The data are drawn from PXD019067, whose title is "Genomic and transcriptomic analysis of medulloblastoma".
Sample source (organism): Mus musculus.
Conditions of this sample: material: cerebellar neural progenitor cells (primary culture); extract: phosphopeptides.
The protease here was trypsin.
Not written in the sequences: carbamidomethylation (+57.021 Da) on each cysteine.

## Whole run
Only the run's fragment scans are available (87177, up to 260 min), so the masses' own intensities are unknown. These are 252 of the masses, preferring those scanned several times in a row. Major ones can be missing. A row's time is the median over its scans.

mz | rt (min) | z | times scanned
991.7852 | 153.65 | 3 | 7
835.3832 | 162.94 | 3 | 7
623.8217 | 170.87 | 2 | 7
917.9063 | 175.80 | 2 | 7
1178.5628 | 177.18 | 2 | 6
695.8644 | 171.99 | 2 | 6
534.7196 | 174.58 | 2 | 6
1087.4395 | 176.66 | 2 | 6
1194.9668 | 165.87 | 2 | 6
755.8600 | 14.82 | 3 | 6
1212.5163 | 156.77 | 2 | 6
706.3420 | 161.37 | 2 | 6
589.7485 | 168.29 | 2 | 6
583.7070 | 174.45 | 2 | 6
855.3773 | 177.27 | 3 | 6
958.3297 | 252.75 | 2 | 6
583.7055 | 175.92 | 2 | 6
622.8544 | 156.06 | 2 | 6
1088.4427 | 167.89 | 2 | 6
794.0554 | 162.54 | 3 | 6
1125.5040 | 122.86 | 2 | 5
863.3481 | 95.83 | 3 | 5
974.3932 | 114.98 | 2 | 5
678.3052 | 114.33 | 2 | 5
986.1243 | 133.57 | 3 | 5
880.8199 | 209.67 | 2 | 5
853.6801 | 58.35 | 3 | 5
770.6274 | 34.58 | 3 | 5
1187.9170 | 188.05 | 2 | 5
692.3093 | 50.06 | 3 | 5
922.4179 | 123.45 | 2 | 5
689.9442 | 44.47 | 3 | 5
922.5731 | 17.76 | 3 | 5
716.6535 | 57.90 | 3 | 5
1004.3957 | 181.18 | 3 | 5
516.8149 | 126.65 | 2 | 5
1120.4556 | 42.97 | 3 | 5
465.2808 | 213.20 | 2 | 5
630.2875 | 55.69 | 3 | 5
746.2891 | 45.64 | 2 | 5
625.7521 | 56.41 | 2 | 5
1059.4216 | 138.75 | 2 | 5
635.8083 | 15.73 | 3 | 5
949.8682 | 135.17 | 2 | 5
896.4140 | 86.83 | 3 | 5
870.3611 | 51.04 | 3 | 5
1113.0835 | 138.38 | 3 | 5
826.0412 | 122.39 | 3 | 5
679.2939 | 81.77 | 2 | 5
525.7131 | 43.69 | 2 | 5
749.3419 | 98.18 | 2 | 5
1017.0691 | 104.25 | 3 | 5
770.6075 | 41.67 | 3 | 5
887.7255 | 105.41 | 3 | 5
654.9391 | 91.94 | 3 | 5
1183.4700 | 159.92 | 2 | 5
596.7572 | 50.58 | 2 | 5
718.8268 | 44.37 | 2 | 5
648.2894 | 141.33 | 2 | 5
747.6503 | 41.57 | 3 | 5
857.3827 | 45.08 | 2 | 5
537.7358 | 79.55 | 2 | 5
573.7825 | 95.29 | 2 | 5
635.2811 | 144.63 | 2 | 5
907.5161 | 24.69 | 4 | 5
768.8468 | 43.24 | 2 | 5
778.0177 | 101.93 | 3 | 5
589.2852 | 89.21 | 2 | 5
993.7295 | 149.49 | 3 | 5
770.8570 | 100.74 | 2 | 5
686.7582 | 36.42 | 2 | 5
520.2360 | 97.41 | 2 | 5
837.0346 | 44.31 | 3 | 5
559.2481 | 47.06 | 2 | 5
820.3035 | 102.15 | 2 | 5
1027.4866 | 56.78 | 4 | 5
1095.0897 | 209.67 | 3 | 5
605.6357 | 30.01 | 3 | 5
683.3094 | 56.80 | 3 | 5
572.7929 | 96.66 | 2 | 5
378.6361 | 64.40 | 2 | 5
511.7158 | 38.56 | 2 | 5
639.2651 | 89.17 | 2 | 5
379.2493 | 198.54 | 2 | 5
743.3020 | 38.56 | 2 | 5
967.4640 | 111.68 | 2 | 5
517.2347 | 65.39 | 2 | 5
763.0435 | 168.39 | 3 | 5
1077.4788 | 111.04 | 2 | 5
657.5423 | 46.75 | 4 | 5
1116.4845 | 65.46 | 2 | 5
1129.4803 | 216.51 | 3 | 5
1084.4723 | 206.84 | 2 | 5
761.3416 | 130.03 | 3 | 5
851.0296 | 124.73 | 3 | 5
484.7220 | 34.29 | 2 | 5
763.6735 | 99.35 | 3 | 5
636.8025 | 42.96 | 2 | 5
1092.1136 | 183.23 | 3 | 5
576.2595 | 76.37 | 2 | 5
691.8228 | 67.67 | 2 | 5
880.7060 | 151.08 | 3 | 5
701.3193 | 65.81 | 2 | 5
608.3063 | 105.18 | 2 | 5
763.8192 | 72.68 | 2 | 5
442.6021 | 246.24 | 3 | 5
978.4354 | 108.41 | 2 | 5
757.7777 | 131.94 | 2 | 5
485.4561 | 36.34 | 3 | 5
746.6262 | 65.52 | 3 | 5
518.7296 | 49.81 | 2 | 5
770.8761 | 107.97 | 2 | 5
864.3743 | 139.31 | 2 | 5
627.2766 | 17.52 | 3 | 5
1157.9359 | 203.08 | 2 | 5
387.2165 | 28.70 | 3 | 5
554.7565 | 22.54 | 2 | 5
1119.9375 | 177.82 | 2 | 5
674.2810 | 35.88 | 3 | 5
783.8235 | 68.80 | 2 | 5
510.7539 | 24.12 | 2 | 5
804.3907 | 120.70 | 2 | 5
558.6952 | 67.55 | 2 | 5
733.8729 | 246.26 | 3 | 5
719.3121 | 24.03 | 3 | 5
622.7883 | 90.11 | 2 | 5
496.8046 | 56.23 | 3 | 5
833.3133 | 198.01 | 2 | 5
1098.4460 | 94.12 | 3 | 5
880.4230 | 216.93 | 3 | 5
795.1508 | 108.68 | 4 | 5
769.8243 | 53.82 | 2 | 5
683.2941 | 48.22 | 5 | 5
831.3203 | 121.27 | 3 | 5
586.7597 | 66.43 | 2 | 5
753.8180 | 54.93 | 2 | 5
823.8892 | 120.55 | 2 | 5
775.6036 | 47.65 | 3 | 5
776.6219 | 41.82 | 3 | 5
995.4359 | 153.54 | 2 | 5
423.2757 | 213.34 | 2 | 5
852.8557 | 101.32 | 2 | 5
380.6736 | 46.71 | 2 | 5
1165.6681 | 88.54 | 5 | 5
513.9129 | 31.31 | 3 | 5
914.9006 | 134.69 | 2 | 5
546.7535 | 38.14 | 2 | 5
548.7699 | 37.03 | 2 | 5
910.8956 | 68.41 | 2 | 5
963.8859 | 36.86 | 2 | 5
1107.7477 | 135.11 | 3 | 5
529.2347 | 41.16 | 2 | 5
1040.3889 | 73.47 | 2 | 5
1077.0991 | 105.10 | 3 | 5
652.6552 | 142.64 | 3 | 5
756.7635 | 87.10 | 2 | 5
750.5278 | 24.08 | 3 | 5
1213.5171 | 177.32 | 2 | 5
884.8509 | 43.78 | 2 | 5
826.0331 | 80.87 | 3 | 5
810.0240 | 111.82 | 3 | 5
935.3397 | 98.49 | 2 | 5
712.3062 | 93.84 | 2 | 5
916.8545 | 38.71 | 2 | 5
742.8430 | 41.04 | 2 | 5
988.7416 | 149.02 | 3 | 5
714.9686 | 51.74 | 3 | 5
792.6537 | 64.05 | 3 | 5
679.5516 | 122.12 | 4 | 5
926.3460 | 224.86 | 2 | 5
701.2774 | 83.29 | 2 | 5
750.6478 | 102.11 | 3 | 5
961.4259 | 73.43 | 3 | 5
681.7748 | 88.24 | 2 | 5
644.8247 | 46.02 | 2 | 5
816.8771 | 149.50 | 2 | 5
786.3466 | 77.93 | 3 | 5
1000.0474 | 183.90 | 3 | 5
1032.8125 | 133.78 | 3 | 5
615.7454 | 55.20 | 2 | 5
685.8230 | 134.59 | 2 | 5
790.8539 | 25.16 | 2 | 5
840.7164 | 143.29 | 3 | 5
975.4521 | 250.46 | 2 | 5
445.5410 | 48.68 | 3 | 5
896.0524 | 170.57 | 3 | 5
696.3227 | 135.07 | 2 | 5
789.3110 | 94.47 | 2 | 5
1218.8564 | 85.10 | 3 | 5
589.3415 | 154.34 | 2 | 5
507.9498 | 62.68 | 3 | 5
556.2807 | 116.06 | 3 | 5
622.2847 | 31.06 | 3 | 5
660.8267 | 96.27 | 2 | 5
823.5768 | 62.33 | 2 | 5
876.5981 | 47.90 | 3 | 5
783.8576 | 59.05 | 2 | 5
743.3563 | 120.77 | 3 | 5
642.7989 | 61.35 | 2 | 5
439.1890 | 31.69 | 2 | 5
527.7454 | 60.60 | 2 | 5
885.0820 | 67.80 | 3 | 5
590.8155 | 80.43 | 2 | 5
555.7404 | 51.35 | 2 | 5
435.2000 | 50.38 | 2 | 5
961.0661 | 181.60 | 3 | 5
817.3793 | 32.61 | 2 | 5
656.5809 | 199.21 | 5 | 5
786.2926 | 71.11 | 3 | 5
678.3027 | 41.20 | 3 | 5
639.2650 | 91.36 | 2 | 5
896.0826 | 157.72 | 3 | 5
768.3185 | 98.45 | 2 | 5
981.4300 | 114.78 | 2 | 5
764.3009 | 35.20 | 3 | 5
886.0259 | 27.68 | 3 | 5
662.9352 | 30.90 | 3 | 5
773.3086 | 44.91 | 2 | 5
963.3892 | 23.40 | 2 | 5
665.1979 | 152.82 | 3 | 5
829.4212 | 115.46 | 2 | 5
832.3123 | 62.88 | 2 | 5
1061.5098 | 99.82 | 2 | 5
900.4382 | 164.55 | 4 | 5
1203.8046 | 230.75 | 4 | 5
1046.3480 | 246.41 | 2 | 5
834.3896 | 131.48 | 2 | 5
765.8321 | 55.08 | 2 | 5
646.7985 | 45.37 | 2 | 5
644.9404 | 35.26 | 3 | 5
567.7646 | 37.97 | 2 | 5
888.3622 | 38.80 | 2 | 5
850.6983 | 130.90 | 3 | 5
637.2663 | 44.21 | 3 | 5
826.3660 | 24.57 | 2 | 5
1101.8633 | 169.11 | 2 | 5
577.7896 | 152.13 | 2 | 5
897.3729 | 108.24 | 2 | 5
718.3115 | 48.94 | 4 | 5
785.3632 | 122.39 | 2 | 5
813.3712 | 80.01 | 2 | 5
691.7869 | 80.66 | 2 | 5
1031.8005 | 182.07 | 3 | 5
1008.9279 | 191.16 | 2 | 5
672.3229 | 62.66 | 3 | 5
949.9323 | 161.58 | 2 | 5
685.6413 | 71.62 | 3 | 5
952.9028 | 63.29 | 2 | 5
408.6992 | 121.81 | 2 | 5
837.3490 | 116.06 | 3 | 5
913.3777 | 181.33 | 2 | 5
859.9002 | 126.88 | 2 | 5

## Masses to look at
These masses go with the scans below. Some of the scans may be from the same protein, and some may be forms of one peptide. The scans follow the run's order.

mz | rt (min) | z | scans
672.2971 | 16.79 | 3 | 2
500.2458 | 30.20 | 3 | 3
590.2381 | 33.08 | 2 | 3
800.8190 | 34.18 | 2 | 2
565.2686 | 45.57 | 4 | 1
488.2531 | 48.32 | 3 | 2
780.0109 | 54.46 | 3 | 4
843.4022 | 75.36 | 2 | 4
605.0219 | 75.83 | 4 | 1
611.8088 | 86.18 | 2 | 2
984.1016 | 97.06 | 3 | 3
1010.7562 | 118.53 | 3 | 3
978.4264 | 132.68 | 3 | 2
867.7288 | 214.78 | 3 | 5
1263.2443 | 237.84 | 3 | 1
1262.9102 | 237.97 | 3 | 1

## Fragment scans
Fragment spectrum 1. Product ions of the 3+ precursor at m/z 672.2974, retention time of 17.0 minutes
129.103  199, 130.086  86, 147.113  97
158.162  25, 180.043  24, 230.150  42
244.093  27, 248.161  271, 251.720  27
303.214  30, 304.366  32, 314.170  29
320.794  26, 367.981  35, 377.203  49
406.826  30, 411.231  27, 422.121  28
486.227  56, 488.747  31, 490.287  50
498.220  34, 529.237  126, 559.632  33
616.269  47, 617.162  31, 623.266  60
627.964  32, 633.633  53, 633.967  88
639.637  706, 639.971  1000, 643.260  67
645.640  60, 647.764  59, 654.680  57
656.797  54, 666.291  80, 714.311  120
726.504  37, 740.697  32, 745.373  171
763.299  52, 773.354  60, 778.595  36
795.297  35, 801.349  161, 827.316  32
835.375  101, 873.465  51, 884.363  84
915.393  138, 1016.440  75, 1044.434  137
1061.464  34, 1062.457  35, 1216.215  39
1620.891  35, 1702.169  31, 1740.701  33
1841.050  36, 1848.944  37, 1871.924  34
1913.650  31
Peak assignments:
639.971 → precursor-H3PO4+++ isotope
639.637 → precursor-H3PO4+++
248.161 → y2
129.103 → y1-H2O
745.373 → y7-H3PO4
801.349 → b7
915.393 → b8
1044.434 → b9
529.237 → b4
714.311 → b13-H3PO4++
835.375 → b15-H3PO4++
147.113 → y1
130.086 → y1-NH3
884.363 → b15++
666.291 → precursor-H2O+++
1016.440 → a9
773.354 → a7
486.227 → y8++
656.797 → b12-H3PO4++
763.299 → b13++
873.465 → y8-H3PO4
490.287 → y4
377.203 → y3
616.269 → b5
230.150 → y2-H2O
244.093 → internal-NE
Sequence: RQEDSGQNEKAS[Phospho]DLETK
Probability correct: 99%
Source protein: Coilin (Coil, Q5SU73)

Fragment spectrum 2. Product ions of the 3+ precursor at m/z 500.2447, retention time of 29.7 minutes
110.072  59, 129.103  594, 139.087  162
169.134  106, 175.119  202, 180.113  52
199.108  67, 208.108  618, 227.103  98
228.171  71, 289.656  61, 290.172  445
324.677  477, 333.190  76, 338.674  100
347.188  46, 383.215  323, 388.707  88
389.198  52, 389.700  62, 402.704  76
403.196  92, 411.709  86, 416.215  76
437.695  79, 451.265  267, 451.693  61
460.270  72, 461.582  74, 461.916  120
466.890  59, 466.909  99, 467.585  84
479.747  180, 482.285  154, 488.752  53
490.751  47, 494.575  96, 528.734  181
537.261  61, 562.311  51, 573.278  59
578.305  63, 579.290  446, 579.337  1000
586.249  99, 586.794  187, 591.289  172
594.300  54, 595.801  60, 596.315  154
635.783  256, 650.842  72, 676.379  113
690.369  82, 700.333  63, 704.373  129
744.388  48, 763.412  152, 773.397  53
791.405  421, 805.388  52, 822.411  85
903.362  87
Peak assignments:
579.337 → y5
290.172 → y5++
383.215 → y3
175.119 → y1
482.285 → y4
596.315 → b5-H3PO4
903.362 → b7-NH3
411.709 → b7-H3PO4++
822.411 → b7-H3PO4
467.585 → precursor-H3PO4+++
690.369 → y6-H2O
451.693 → b7-H2O++
110.072 → immonium H
562.311 → y5-NH3
347.188 → b6-H3PO4++
Sequence: QERLS[Phospho]PEPVAHR
Probability correct: 99%
Source protein: Smad nuclear-interacting protein 1 (Snip1, Q8BIZ6)

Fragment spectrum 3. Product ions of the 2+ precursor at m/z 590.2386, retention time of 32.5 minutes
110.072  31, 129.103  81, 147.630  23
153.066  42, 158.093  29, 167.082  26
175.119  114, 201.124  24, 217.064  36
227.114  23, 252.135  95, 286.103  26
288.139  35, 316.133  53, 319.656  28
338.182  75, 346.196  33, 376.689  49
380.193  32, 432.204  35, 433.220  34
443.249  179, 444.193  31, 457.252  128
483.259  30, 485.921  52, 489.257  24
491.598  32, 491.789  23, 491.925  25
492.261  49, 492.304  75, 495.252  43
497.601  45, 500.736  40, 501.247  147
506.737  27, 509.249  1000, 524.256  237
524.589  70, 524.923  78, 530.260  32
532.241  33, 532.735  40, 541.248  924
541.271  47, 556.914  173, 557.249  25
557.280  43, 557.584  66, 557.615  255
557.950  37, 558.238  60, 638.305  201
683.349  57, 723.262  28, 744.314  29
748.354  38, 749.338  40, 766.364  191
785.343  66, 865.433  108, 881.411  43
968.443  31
Peak assignments:
541.248 → precursor-H3PO4++
638.305 → y4
766.364 → y5
501.247 → y3
175.119 → y1
865.433 → y6
338.182 → y2
558.238 → precursor-CH4SO++
316.133 → b3-H3PO4
749.338 → y5-NH3
217.064 → b2-H3PO4
433.220 → y6++
110.072 → immonium H
444.193 → b4-H3PO4
158.093 → y1-NH3
744.314 → b6-H3PO4
319.656 → y4++
506.737 → y7++
Sequence: S[Phospho]M[Oxidation]VQHYYR
Probability correct: 99%
Source protein: Ras-related protein Rab-33B (Rab33b, O35963)

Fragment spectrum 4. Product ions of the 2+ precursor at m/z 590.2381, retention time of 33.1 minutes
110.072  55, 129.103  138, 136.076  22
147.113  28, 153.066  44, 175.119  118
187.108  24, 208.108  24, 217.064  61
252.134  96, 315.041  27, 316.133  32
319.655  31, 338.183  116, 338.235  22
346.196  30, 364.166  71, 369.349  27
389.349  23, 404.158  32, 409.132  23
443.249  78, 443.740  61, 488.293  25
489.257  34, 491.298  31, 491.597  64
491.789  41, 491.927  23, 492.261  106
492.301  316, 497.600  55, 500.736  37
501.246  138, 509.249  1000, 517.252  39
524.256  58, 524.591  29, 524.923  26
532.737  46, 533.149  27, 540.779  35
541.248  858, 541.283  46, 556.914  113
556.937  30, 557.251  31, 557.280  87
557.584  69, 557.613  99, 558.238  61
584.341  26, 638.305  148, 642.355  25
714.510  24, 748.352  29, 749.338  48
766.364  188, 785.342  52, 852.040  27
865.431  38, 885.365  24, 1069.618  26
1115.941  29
Same precursor as scan 3. The peaks in common include that scan's y1, y2, y3, y4, y4++, y5 and y6.
Peak assignments:
541.248 → precursor-H3PO4++
766.364 → y5
638.305 → y4
501.246 → y3
175.119 → y1
338.183 → y2
217.064 → b2-H3PO4
558.238 → precursor-CH4SO++
110.072 → immonium H
749.338 → y5-NH3
865.431 → y6
316.133 → b3-H3PO4
319.655 → y4++
315.041 → b2
136.076 → immonium Y
Sequence: S[Phospho]M[Oxidation]VQHYYR
Probability correct: 99%
Source protein: Ras-related protein Rab-33B (Rab33b, O35963)

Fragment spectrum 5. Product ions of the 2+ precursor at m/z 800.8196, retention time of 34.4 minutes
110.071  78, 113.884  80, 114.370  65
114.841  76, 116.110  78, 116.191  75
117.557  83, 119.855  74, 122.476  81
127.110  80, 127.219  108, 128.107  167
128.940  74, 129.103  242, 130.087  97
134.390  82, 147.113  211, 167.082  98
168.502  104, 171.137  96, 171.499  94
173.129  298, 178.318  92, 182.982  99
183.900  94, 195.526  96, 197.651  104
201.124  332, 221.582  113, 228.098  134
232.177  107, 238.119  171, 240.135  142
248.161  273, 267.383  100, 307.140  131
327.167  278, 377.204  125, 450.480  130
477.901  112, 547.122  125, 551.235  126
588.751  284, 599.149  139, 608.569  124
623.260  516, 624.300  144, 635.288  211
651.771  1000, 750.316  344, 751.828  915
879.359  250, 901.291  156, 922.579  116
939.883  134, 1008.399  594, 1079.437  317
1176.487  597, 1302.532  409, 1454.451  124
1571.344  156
Peak assignments:
651.771 → y12-H3PO4++
751.828 → precursor-H3PO4++
1176.487 → y10
1008.399 → y8
623.260 → y11-H3PO4++
1302.532 → y12-H3PO4
750.316 → y6
201.124 → b2
1079.437 → y9
173.129 → a2
588.751 → y10++
327.167 → b4-H3PO4
248.161 → y2
879.359 → y7
129.103 → y1-H2O
147.113 → y1
635.288 → y5
624.300 → b7-H3PO4
240.135 → b3-H2O
377.204 → y3
130.087 → y1-NH3
Sequence: VTGS[Phospho]PAEEDEEETK
Probability correct: 99%
Source protein: Coilin (Coil, Q5SU73)

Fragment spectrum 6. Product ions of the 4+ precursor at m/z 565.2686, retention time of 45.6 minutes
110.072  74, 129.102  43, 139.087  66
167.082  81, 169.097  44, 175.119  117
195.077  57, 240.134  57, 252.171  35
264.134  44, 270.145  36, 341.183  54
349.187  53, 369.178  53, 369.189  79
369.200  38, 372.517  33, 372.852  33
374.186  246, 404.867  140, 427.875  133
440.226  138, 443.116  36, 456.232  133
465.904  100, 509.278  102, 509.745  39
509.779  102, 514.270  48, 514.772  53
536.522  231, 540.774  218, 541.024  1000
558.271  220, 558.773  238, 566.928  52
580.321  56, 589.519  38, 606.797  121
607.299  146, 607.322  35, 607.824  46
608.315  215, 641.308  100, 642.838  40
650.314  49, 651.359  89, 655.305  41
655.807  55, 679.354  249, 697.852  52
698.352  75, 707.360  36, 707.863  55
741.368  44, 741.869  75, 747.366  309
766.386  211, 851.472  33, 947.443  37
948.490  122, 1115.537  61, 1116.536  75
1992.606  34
Peak assignments:
747.366 → y7
679.354 → b7
374.186 → y7++
558.773 → y11++ isotope
558.271 → y11++
540.774 → precursor-H3PO4++++
608.315 → b6
766.386 → b8
607.299 → y12++ isotope
404.867 → y12+++
440.226 → b4
456.232 → y4
948.490 → b10-H3PO4
606.797 → y12++
175.119 → y1
641.308 → y13-H3PO4++
651.359 → a7
369.189 → b3
698.352 → y14-H3PO4++ isotope
741.869 → y15-H3PO4++ isotope
1116.536 → y11 isotope
110.072 → immonium H
1115.537 → y11
240.134 → internal-APA
580.321 → a6
707.863 → b15-H3PO4++ isotope
369.178 → internal-PAAE
697.852 → y14-H3PO4++
650.314 → y6
607.824 → b13-H3PO4++ isotope
169.097 → internal-AP
741.368 → y15-H3PO4++
642.838 → b14-H3PO4++
509.745 → y10++
369.200 → y3
947.443 → y9
707.360 → b15-H3PO4++
607.322 → b13-H3PO4++
372.852 → y11+++ isotope
372.517 → y11+++
Sequence: RPDAPAASLS[Phospho]PPAAEPGHSGHR
Probability correct: 99%
Source protein: Smad nuclear-interacting protein 1 (Snip1, Q8BIZ6)

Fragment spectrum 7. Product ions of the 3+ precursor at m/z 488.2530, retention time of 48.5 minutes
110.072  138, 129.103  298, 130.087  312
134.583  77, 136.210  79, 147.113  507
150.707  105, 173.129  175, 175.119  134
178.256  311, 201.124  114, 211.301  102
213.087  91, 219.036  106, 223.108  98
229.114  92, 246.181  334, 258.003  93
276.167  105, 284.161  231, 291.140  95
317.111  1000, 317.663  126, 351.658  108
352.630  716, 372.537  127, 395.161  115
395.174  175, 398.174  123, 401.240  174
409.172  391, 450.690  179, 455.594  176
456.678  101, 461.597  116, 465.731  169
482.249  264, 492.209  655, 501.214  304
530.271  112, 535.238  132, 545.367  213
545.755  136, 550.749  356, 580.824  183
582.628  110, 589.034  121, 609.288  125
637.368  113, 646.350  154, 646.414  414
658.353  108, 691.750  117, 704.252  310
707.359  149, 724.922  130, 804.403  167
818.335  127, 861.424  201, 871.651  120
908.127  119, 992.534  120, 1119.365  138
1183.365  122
Peak assignments:
317.111 → b5++
352.630 → b6++
147.113 → y1
646.414 → y6
409.172 → b7++
550.749 → b10-H2O++
246.181 → y2
130.087 → y1-NH3
704.252 → b6
501.214 → b9-H2O++
129.103 → y1-H2O
482.249 → precursor-H2O+++
545.367 → y5
450.690 → b8-H2O++
455.594 → precursor-H3PO4+++
173.129 → y3++
401.240 → internal-TTVV
110.072 → immonium H
535.238 → b5-H3PO4
609.288 → b11++
201.124 → internal-TV
Sequence: HRS[Phospho]GDALTTVVVK
Probability correct: 99%
Source protein: Smad nuclear-interacting protein 1 (Snip1, Q8BIZ6)

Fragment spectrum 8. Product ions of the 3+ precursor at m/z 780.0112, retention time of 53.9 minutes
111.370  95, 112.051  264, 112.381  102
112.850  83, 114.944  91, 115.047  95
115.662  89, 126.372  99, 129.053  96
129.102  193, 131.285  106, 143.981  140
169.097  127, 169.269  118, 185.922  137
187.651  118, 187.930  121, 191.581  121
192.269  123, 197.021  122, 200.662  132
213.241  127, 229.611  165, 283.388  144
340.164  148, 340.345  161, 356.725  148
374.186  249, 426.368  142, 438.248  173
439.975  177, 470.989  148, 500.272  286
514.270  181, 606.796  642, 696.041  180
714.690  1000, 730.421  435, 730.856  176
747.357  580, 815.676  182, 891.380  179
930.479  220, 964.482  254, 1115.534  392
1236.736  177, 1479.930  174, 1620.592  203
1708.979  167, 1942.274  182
Against scan 6, the neutral mass is about 79.97 Da heavier. The peaks in common include that scan's y7, y7++, y11 and y12++.
Peak assignments:
606.796 → y12++
747.357 → y7
1115.534 → y11
374.186 → y7++
Sequence: RPDAPAAS[Phospho]LS[Phospho]PPAAEPGHSGHR
Probability correct: 60%
Source protein: Smad nuclear-interacting protein 1 (Snip1, Q8BIZ6), if the peptide is right

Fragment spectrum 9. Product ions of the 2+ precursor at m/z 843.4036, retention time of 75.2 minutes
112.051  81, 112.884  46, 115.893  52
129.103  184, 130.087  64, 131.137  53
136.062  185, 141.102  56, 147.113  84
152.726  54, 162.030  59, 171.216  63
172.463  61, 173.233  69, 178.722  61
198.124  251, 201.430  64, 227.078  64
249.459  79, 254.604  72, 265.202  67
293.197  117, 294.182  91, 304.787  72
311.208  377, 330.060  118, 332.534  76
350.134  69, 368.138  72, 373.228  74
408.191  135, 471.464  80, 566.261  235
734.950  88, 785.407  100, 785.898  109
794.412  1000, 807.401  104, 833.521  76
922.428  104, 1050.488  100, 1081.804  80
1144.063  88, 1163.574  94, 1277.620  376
Peak assignments:
794.412 → precursor-H3PO4++
311.208 → b3-H3PO4
1277.620 → y11
198.124 → b2-H3PO4
566.261 → y5
129.103 → y1-H2O
408.191 → y3
922.428 → y8
807.401 → y7
1050.488 → y9
1163.574 → y10
147.113 → y1
130.087 → y1-NH3
Sequence: S[Phospho]KINLQDLQGTCTK
Probability correct: 99%
Source protein: 3-hydroxy-3-methylglutaryl-coenzyme A reductase (Hmgcr, Q01237)

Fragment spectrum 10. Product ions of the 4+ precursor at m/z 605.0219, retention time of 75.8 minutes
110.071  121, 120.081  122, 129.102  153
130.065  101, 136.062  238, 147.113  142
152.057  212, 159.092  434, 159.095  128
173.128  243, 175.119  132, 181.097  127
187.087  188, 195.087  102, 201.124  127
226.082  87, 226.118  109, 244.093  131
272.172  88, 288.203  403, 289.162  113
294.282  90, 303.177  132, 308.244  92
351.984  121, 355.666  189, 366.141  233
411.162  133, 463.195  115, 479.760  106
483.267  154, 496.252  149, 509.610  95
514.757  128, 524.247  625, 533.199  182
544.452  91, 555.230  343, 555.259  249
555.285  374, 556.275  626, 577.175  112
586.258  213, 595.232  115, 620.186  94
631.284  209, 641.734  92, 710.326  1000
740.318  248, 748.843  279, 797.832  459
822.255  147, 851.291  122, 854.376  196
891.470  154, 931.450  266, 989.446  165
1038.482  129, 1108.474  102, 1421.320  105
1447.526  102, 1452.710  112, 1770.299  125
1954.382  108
Peak assignments:
710.326 → b6
524.247 → b5
797.832 → y14++
159.092 → immonium W
748.843 → y14-H3PO4++
740.318 → y13++
631.284 → y11++
854.376 → y15++
355.666 → b6++
989.446 → y8
891.470 → y8-H3PO4
129.102 → y1-H2O
496.252 → a5
147.113 → y1
411.162 → b4
110.071 → immonium H
195.087 → b2
Sequence: HGTDLWIDSMNSAPSHS[Phospho]PEKK
Probability correct: 65%
Alternative assignments: HGTDLWIDSMNSAPS[Phospho]HSPEKK [25%]
The peaks do not settle the modification site.
Source protein: ADP-ribosylation factor GTPase-activating protein 2 (Arfgap2, Q99K28)

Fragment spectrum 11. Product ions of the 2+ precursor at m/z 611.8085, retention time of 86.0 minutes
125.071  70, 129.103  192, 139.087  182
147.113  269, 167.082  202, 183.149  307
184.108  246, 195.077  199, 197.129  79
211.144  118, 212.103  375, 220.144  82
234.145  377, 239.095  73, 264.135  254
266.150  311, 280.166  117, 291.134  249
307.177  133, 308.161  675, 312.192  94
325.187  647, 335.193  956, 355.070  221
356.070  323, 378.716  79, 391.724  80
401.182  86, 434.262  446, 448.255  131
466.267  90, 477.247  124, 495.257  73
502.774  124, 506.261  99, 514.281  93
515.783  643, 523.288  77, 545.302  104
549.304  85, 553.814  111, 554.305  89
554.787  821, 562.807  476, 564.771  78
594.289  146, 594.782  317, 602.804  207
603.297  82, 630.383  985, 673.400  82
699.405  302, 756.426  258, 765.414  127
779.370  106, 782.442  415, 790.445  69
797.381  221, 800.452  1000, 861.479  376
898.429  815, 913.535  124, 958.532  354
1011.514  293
Peak assignments:
800.452 → y8-H3PO4
630.383 → y6
335.193 → y3
554.787 → y10++
898.429 → y8
308.161 → b3-NH3
325.187 → b3
434.262 → y4
234.145 → y2
212.103 → b2
183.149 → internal-PI-CO
699.405 → y7-H3PO4
1011.514 → y9
147.113 → y1
184.108 → a2
797.381 → y7
602.804 → precursor-H2O++
195.077 → b2-NH3
129.103 → y1-H2O
307.177 → b3-H2O
913.535 → y9-H3PO4
211.144 → internal-PI
779.370 → y7-H2O
506.261 → y9++
312.192 → internal-PIT
603.297 → precursor-NH3++
197.129 → internal-PV
495.257 → b5-H3PO4
790.445 → b8-H3PO4
Sequence: NPITS[Phospho]PVVTSK
Probability correct: 99%
Source protein: 3-hydroxy-3-methylglutaryl-coenzyme A reductase (Hmgcr, Q01237)

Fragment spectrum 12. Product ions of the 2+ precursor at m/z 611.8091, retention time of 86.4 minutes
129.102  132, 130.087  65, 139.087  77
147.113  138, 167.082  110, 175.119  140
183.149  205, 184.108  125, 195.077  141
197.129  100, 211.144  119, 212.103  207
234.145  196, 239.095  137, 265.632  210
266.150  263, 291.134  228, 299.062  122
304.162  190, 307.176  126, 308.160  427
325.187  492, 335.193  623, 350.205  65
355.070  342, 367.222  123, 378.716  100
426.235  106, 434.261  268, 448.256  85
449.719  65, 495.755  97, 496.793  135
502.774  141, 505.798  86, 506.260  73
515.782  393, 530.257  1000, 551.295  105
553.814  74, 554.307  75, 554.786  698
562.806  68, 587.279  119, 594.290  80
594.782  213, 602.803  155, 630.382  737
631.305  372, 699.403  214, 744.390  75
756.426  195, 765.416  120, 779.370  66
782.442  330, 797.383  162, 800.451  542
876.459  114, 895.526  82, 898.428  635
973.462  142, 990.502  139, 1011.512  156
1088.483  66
The same precursor as scan 11 and at about the same time. Recurring here: that scan's y3, y4, y6, y7, y8, y9, y9++ and y10++.
Peak assignments:
630.382 → y6
554.786 → y10++
898.428 → y8
335.193 → y3
800.451 → y8-H3PO4
325.187 → b3
308.160 → b3-NH3
434.261 → y4
699.403 → y7-H3PO4
212.103 → b2
183.149 → internal-PI-CO
234.145 → y2
797.383 → y7
1011.512 → y9
602.803 → precursor-H2O++
195.077 → b2-NH3
147.113 → y1
129.102 → y1-H2O
307.176 → b3-H2O
184.108 → a2
211.144 → internal-PI
426.235 → b4
197.129 → internal-PV
505.798 → y10-H3PO4++
506.260 → y9++
779.370 → y7-H2O
130.087 → y1-NH3
350.205 → y7-H3PO4++
449.719 → y8++
Sequence: NPITS[Phospho]PVVTSK
Probability correct: 99%
Source protein: 3-hydroxy-3-methylglutaryl-coenzyme A reductase (Hmgcr, Q01237)

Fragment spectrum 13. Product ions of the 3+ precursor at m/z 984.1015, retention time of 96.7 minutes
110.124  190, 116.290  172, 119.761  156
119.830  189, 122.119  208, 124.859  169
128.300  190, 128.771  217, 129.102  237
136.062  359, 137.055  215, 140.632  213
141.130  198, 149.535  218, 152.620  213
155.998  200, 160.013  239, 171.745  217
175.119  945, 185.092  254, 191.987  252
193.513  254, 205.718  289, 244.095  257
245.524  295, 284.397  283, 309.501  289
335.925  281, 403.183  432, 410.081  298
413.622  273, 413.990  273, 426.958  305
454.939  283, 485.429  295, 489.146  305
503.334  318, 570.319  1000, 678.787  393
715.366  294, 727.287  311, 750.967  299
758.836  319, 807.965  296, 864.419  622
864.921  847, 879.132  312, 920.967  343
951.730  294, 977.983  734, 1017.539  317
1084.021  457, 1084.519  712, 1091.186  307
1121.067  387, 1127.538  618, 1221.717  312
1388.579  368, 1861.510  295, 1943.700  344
Peak assignments:
570.319 → y10++
175.119 → y1
864.921 → y16++ isotope
977.983 → y19++
1084.519 → y21++ isotope
864.419 → y16++
1127.538 → y22++
1084.021 → y21++
1388.579 → b27++
920.967 → y17++
Sequence: QS[Phospho]SGEQSPDGGLPSDSSDGQGERPLNLR
Probability correct: 45%
Alternative assignments: QSS[Phospho]GEQSPDGGLPSDSSDGQGERPLNLR [45%]
The peaks do not settle the modification site.
Source protein: NGFI-A-binding protein 1 (Nab1, Q61122)

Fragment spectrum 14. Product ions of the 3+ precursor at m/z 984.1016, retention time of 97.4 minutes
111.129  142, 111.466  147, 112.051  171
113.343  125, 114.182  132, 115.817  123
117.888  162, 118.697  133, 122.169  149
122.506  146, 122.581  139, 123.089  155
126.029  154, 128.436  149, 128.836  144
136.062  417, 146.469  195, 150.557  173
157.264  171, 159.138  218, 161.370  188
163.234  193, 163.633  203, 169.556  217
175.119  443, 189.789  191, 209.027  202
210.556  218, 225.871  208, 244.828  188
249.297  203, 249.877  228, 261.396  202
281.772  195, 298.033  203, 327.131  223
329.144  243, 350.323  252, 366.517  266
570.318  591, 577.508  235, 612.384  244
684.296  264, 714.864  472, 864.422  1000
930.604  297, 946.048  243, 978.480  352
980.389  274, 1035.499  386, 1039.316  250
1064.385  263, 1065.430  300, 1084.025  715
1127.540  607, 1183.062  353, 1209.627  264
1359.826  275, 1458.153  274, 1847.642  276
Peak assignments:
864.422 → y16++
1084.025 → y21++
1127.540 → y22++
570.318 → y10++
714.864 → y13++
175.119 → y1
1035.499 → y20++
1183.062 → y23-NH3++
612.384 → y5
327.131 → internal-PDGG
Sequence: QS[Phospho]SGEQSPDGGLPSDSSDGQGERPLNLR
Probability correct: 45%
Alternative assignments: QSS[Phospho]GEQSPDGGLPSDSSDGQGERPLNLR [45%]
The peaks do not settle the modification site.
Source protein: NGFI-A-binding protein 1 (Nab1, Q61122)

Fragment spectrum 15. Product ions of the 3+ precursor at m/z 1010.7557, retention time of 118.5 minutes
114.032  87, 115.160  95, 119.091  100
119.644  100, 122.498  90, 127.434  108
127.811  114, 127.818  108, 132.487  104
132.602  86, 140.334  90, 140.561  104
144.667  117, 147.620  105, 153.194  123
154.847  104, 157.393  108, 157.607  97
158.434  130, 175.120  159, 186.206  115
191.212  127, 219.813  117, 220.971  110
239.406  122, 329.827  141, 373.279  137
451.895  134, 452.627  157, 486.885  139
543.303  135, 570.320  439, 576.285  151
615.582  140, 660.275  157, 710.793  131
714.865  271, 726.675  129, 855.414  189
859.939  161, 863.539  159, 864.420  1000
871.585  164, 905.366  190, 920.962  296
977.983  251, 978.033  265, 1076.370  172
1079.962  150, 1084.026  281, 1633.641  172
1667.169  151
Peak assignments:
864.420 → y16++
570.320 → y10++
920.962 → y17++
1084.026 → y21++
714.865 → y13++
977.983 → y19++
855.414 → y16-H2O++
175.120 → y1
Sequence: QS[Phospho]SGEQS[Phospho]PDGGLPSDSSDGQGERPLNLR
Probability correct: 45%
Alternative assignments: QSS[Phospho]GEQS[Phospho]PDGGLPSDSSDGQGERPLNLR [40%]; QS[Phospho]S[Phospho]GEQSPDGGLPSDSSDGQGERPLNLR [5%]
The peaks do not settle the modification site.
Source protein: NGFI-A-binding protein 1 (Nab1, Q61122)

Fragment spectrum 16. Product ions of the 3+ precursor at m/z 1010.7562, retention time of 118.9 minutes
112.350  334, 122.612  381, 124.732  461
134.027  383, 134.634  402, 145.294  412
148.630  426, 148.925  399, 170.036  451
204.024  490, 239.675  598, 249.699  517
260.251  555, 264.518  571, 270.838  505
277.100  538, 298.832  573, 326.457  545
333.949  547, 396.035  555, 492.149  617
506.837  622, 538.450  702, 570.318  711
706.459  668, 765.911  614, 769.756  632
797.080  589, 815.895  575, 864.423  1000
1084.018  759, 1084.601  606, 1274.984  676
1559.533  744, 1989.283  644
Peak assignments:
864.423 → y16++
1084.018 → y21++
570.318 → y10++
815.895 → y15++
Sequence: QSS[Phospho]GEQS[Phospho]PDGGLPSDSSDGQGERPLNLR
Probability correct: 30%
Alternative assignments: QS[Phospho]SGEQS[Phospho]PDGGLPSDSSDGQGERPLNLR [30%]
The peaks do not settle the modification site.
Source protein: NGFI-A-binding protein 1 (Nab1, Q61122), if the peptide is right

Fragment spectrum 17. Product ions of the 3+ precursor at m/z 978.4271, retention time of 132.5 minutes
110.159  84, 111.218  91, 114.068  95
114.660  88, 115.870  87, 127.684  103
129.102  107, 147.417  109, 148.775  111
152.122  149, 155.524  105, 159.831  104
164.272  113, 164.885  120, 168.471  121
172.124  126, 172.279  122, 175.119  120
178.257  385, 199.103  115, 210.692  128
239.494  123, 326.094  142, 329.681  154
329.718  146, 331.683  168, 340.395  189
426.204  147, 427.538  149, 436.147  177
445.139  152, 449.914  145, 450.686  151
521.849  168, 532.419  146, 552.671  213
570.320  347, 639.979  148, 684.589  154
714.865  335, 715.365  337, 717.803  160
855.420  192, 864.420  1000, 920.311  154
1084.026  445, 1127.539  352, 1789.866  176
Peak assignments:
864.420 → y16++
1084.026 → y21++
1127.539 → y22++
570.320 → y10++
715.365 → y13++ isotope
714.865 → y13++
855.420 → y16-H2O++
175.119 → y1
Sequence: [Gln->pyro-Glu]-QS[Phospho]SGEQSPDGGLPSDSSDGQGERPLNLR
Probability correct: 30%
Alternative assignments: [Gln->pyro-Glu]-QSS[Phospho]GEQSPDGGLPSDSSDGQGERPLNLR [25%]
The peaks do not settle the modification site.
Source protein: NGFI-A-binding protein 1 (Nab1, Q61122), if the peptide is right

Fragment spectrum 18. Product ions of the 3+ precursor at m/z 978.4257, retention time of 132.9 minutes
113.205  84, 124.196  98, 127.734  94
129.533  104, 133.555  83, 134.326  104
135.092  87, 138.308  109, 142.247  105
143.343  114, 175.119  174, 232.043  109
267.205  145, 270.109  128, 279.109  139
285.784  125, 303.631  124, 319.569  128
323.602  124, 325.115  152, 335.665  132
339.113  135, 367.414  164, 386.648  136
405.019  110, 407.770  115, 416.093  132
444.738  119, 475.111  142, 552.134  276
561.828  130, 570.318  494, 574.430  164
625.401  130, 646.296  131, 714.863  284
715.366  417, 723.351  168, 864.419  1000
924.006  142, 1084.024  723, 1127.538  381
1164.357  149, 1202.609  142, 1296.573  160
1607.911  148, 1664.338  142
Peak assignments:
864.419 → y16++
1084.024 → y21++
570.318 → y10++
715.366 → y13++ isotope
1127.538 → y22++
714.863 → y13++
552.134 → b5
175.119 → y1
325.115 → b4-H3PO4
270.109 → internal-PDG
Sequence: [Gln->pyro-Glu]-QSS[Phospho]GEQSPDGGLPSDSSDGQGERPLNLR
Probability correct: 45%
Alternative assignments: [Gln->pyro-Glu]-QS[Phospho]SGEQSPDGGLPSDSSDGQGERPLNLR [45%]
The peaks do not settle the modification site.
Source protein: NGFI-A-binding protein 1 (Nab1, Q61122)

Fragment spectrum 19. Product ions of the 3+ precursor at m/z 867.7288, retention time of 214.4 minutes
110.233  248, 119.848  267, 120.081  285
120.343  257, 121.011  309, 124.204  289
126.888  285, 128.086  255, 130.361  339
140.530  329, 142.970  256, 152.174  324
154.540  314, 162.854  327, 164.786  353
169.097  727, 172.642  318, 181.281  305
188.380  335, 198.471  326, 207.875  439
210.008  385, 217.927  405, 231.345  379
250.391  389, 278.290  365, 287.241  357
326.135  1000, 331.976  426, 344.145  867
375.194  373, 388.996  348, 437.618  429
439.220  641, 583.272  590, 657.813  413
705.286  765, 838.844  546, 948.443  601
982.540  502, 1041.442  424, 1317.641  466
Peak assignments: no assignments
Sequence: unidentified

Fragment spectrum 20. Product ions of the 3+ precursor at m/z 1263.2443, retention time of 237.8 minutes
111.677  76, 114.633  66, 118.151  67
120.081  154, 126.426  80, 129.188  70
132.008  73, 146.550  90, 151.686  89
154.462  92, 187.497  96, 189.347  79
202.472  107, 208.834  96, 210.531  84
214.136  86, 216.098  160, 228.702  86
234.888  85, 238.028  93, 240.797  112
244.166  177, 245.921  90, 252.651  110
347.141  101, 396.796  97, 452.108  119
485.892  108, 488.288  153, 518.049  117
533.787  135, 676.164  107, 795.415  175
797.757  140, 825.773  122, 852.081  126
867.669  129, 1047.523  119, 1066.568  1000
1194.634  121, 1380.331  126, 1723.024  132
Peak assignments:
1066.568 → y9
244.166 → y2
120.081 → immonium F
488.288 → y4
533.787 → y9++
1194.634 → y10
Sequence: SVNEDDNPPS[Phospho]PIGGDMMDSLISQLQPPQQQPFPK picked at isotope +1
Probability correct: 25%
Alternative assignments: S[Phospho]VNEDDNPPSPIGGDMMDSLISQLQPPQQQPFPK picked at isotope +1 [15%]; SVNEDDNPPSPIGGDMMDSLIS[Phospho]QLQPPQQQPFPK picked at isotope +1 [15%]; SVNEDDNPPSPIGGDMMDS[Phospho]LISQLQPPQQQPFPK picked at isotope +1 [5%]
The peaks do not settle the modification site.
Source protein: Mediator of RNA polymerase II transcription subunit 14 (Med14, A2ABV5), if the peptide is right

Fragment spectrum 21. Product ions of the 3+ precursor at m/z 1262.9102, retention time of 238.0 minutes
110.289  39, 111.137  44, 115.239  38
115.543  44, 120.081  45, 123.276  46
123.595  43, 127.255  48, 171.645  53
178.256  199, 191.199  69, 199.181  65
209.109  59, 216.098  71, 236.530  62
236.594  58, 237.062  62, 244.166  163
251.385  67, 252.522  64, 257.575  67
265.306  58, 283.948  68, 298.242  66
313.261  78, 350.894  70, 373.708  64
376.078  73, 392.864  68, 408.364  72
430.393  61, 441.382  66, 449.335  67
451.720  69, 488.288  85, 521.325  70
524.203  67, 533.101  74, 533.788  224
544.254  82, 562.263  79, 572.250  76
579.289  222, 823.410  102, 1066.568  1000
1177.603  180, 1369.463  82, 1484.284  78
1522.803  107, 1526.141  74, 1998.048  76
Peak assignments:
1066.568 → y9
533.788 → y9++
579.289 → internal-PPQQQ
1177.603 → y10-NH3
244.166 → y2
1522.803 → y13
488.288 → y4
572.250 → internal-PPS[Phospho]PI
120.081 → immonium F
Sequence: SVNEDDNPPS[Phospho]PIGGDMMDSLISQLQPPQQQPFPK
Probability correct: 35%
Alternative assignments: S[Phospho]VNEDDNPPSPIGGDMMDSLISQLQPPQQQPFPK [15%]; SVNEDDNPPSPIGGDMMDS[Phospho]LISQLQPPQQQPFPK [10%]
The peaks do not settle the modification site.
Source protein: Mediator of RNA polymerase II transcription subunit 14 (Med14, A2ABV5), if the peptide is right

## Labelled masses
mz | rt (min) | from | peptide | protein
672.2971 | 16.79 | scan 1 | RQEDSGQNEKAS[Phospho]DLETK | Coil
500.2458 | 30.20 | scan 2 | QERLS[Phospho]PEPVAHR | Snip1
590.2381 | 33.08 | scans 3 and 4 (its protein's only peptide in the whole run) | S[Phospho]M[Oxidation]VQHYYR | Rab33b (rests on one peptide)
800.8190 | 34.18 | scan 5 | VTGS[Phospho]PAEEDEEETK | Coil
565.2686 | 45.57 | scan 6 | RPDAPAASLS[Phospho]PPAAEPGHSGHR | Snip1
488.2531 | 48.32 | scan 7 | HRS[Phospho]GDALTTVVVK | Snip1
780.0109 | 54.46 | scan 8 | RPDAPAAS[Phospho]LS[Phospho]PPAAEPGHSGHR (uncertain) | Snip1, if the peptide is right
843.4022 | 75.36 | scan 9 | S[Phospho]KINLQDLQGTCTK | Hmgcr
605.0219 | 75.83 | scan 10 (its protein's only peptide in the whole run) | HGTDLWIDSMNSAPSHS[Phospho]PEKK (site uncertain) | Arfgap2 (rests on one peptide)
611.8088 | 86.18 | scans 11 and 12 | NPITS[Phospho]PVVTSK | Hmgcr
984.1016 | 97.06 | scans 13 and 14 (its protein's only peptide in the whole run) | QS[Phospho]SGEQSPDGGLPSDSSDGQGERPLNLR (site uncertain) | Nab1 (rests on one peptide)
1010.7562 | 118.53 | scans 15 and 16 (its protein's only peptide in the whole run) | QS[Phospho]SGEQS[Phospho]PDGGLPSDSSDGQGERPLNLR (site uncertain) | Nab1 (rests on one peptide)
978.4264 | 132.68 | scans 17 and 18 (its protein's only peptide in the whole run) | [Gln->pyro-Glu]-QSS[Phospho]GEQSPDGGLPSDSSDGQGERPLNLR (site uncertain) | Nab1 (rests on one peptide)
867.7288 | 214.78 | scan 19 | no label | -
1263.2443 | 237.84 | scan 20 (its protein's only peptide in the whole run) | SVNEDDNPPS[Phospho]PIGGDMMDSLISQLQPPQQQPFPK picked at isotope +1 (only a guess) | Med14, if the peptide is right (rests on one peptide)
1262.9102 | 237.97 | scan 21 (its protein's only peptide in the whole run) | SVNEDDNPPS[Phospho]PIGGDMMDSLISQLQPPQQQPFPK (only a guess) | Med14, if the peptide is right (rests on one peptide)

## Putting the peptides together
- Scans 1 and 5: 2 peptides of Coilin (Coil, Q5SU73). These scans cover residues 135-151 and 168-181 of its 570 residues.
- Scans 2, 6 and 7: 3 peptides of Smad nuclear-interacting protein 1 (Snip1, Q8BIZ6). These scans cover residues 16-62 of its 383 residues. Scan 8 may belong here too.
- Scans 9, 11 and 12: 2 peptides of 3-hydroxy-3-methylglutaryl-coenzyme A reductase (Hmgcr, Q01237). These scans cover residues 352-362 and 871-884 of its 887 residues.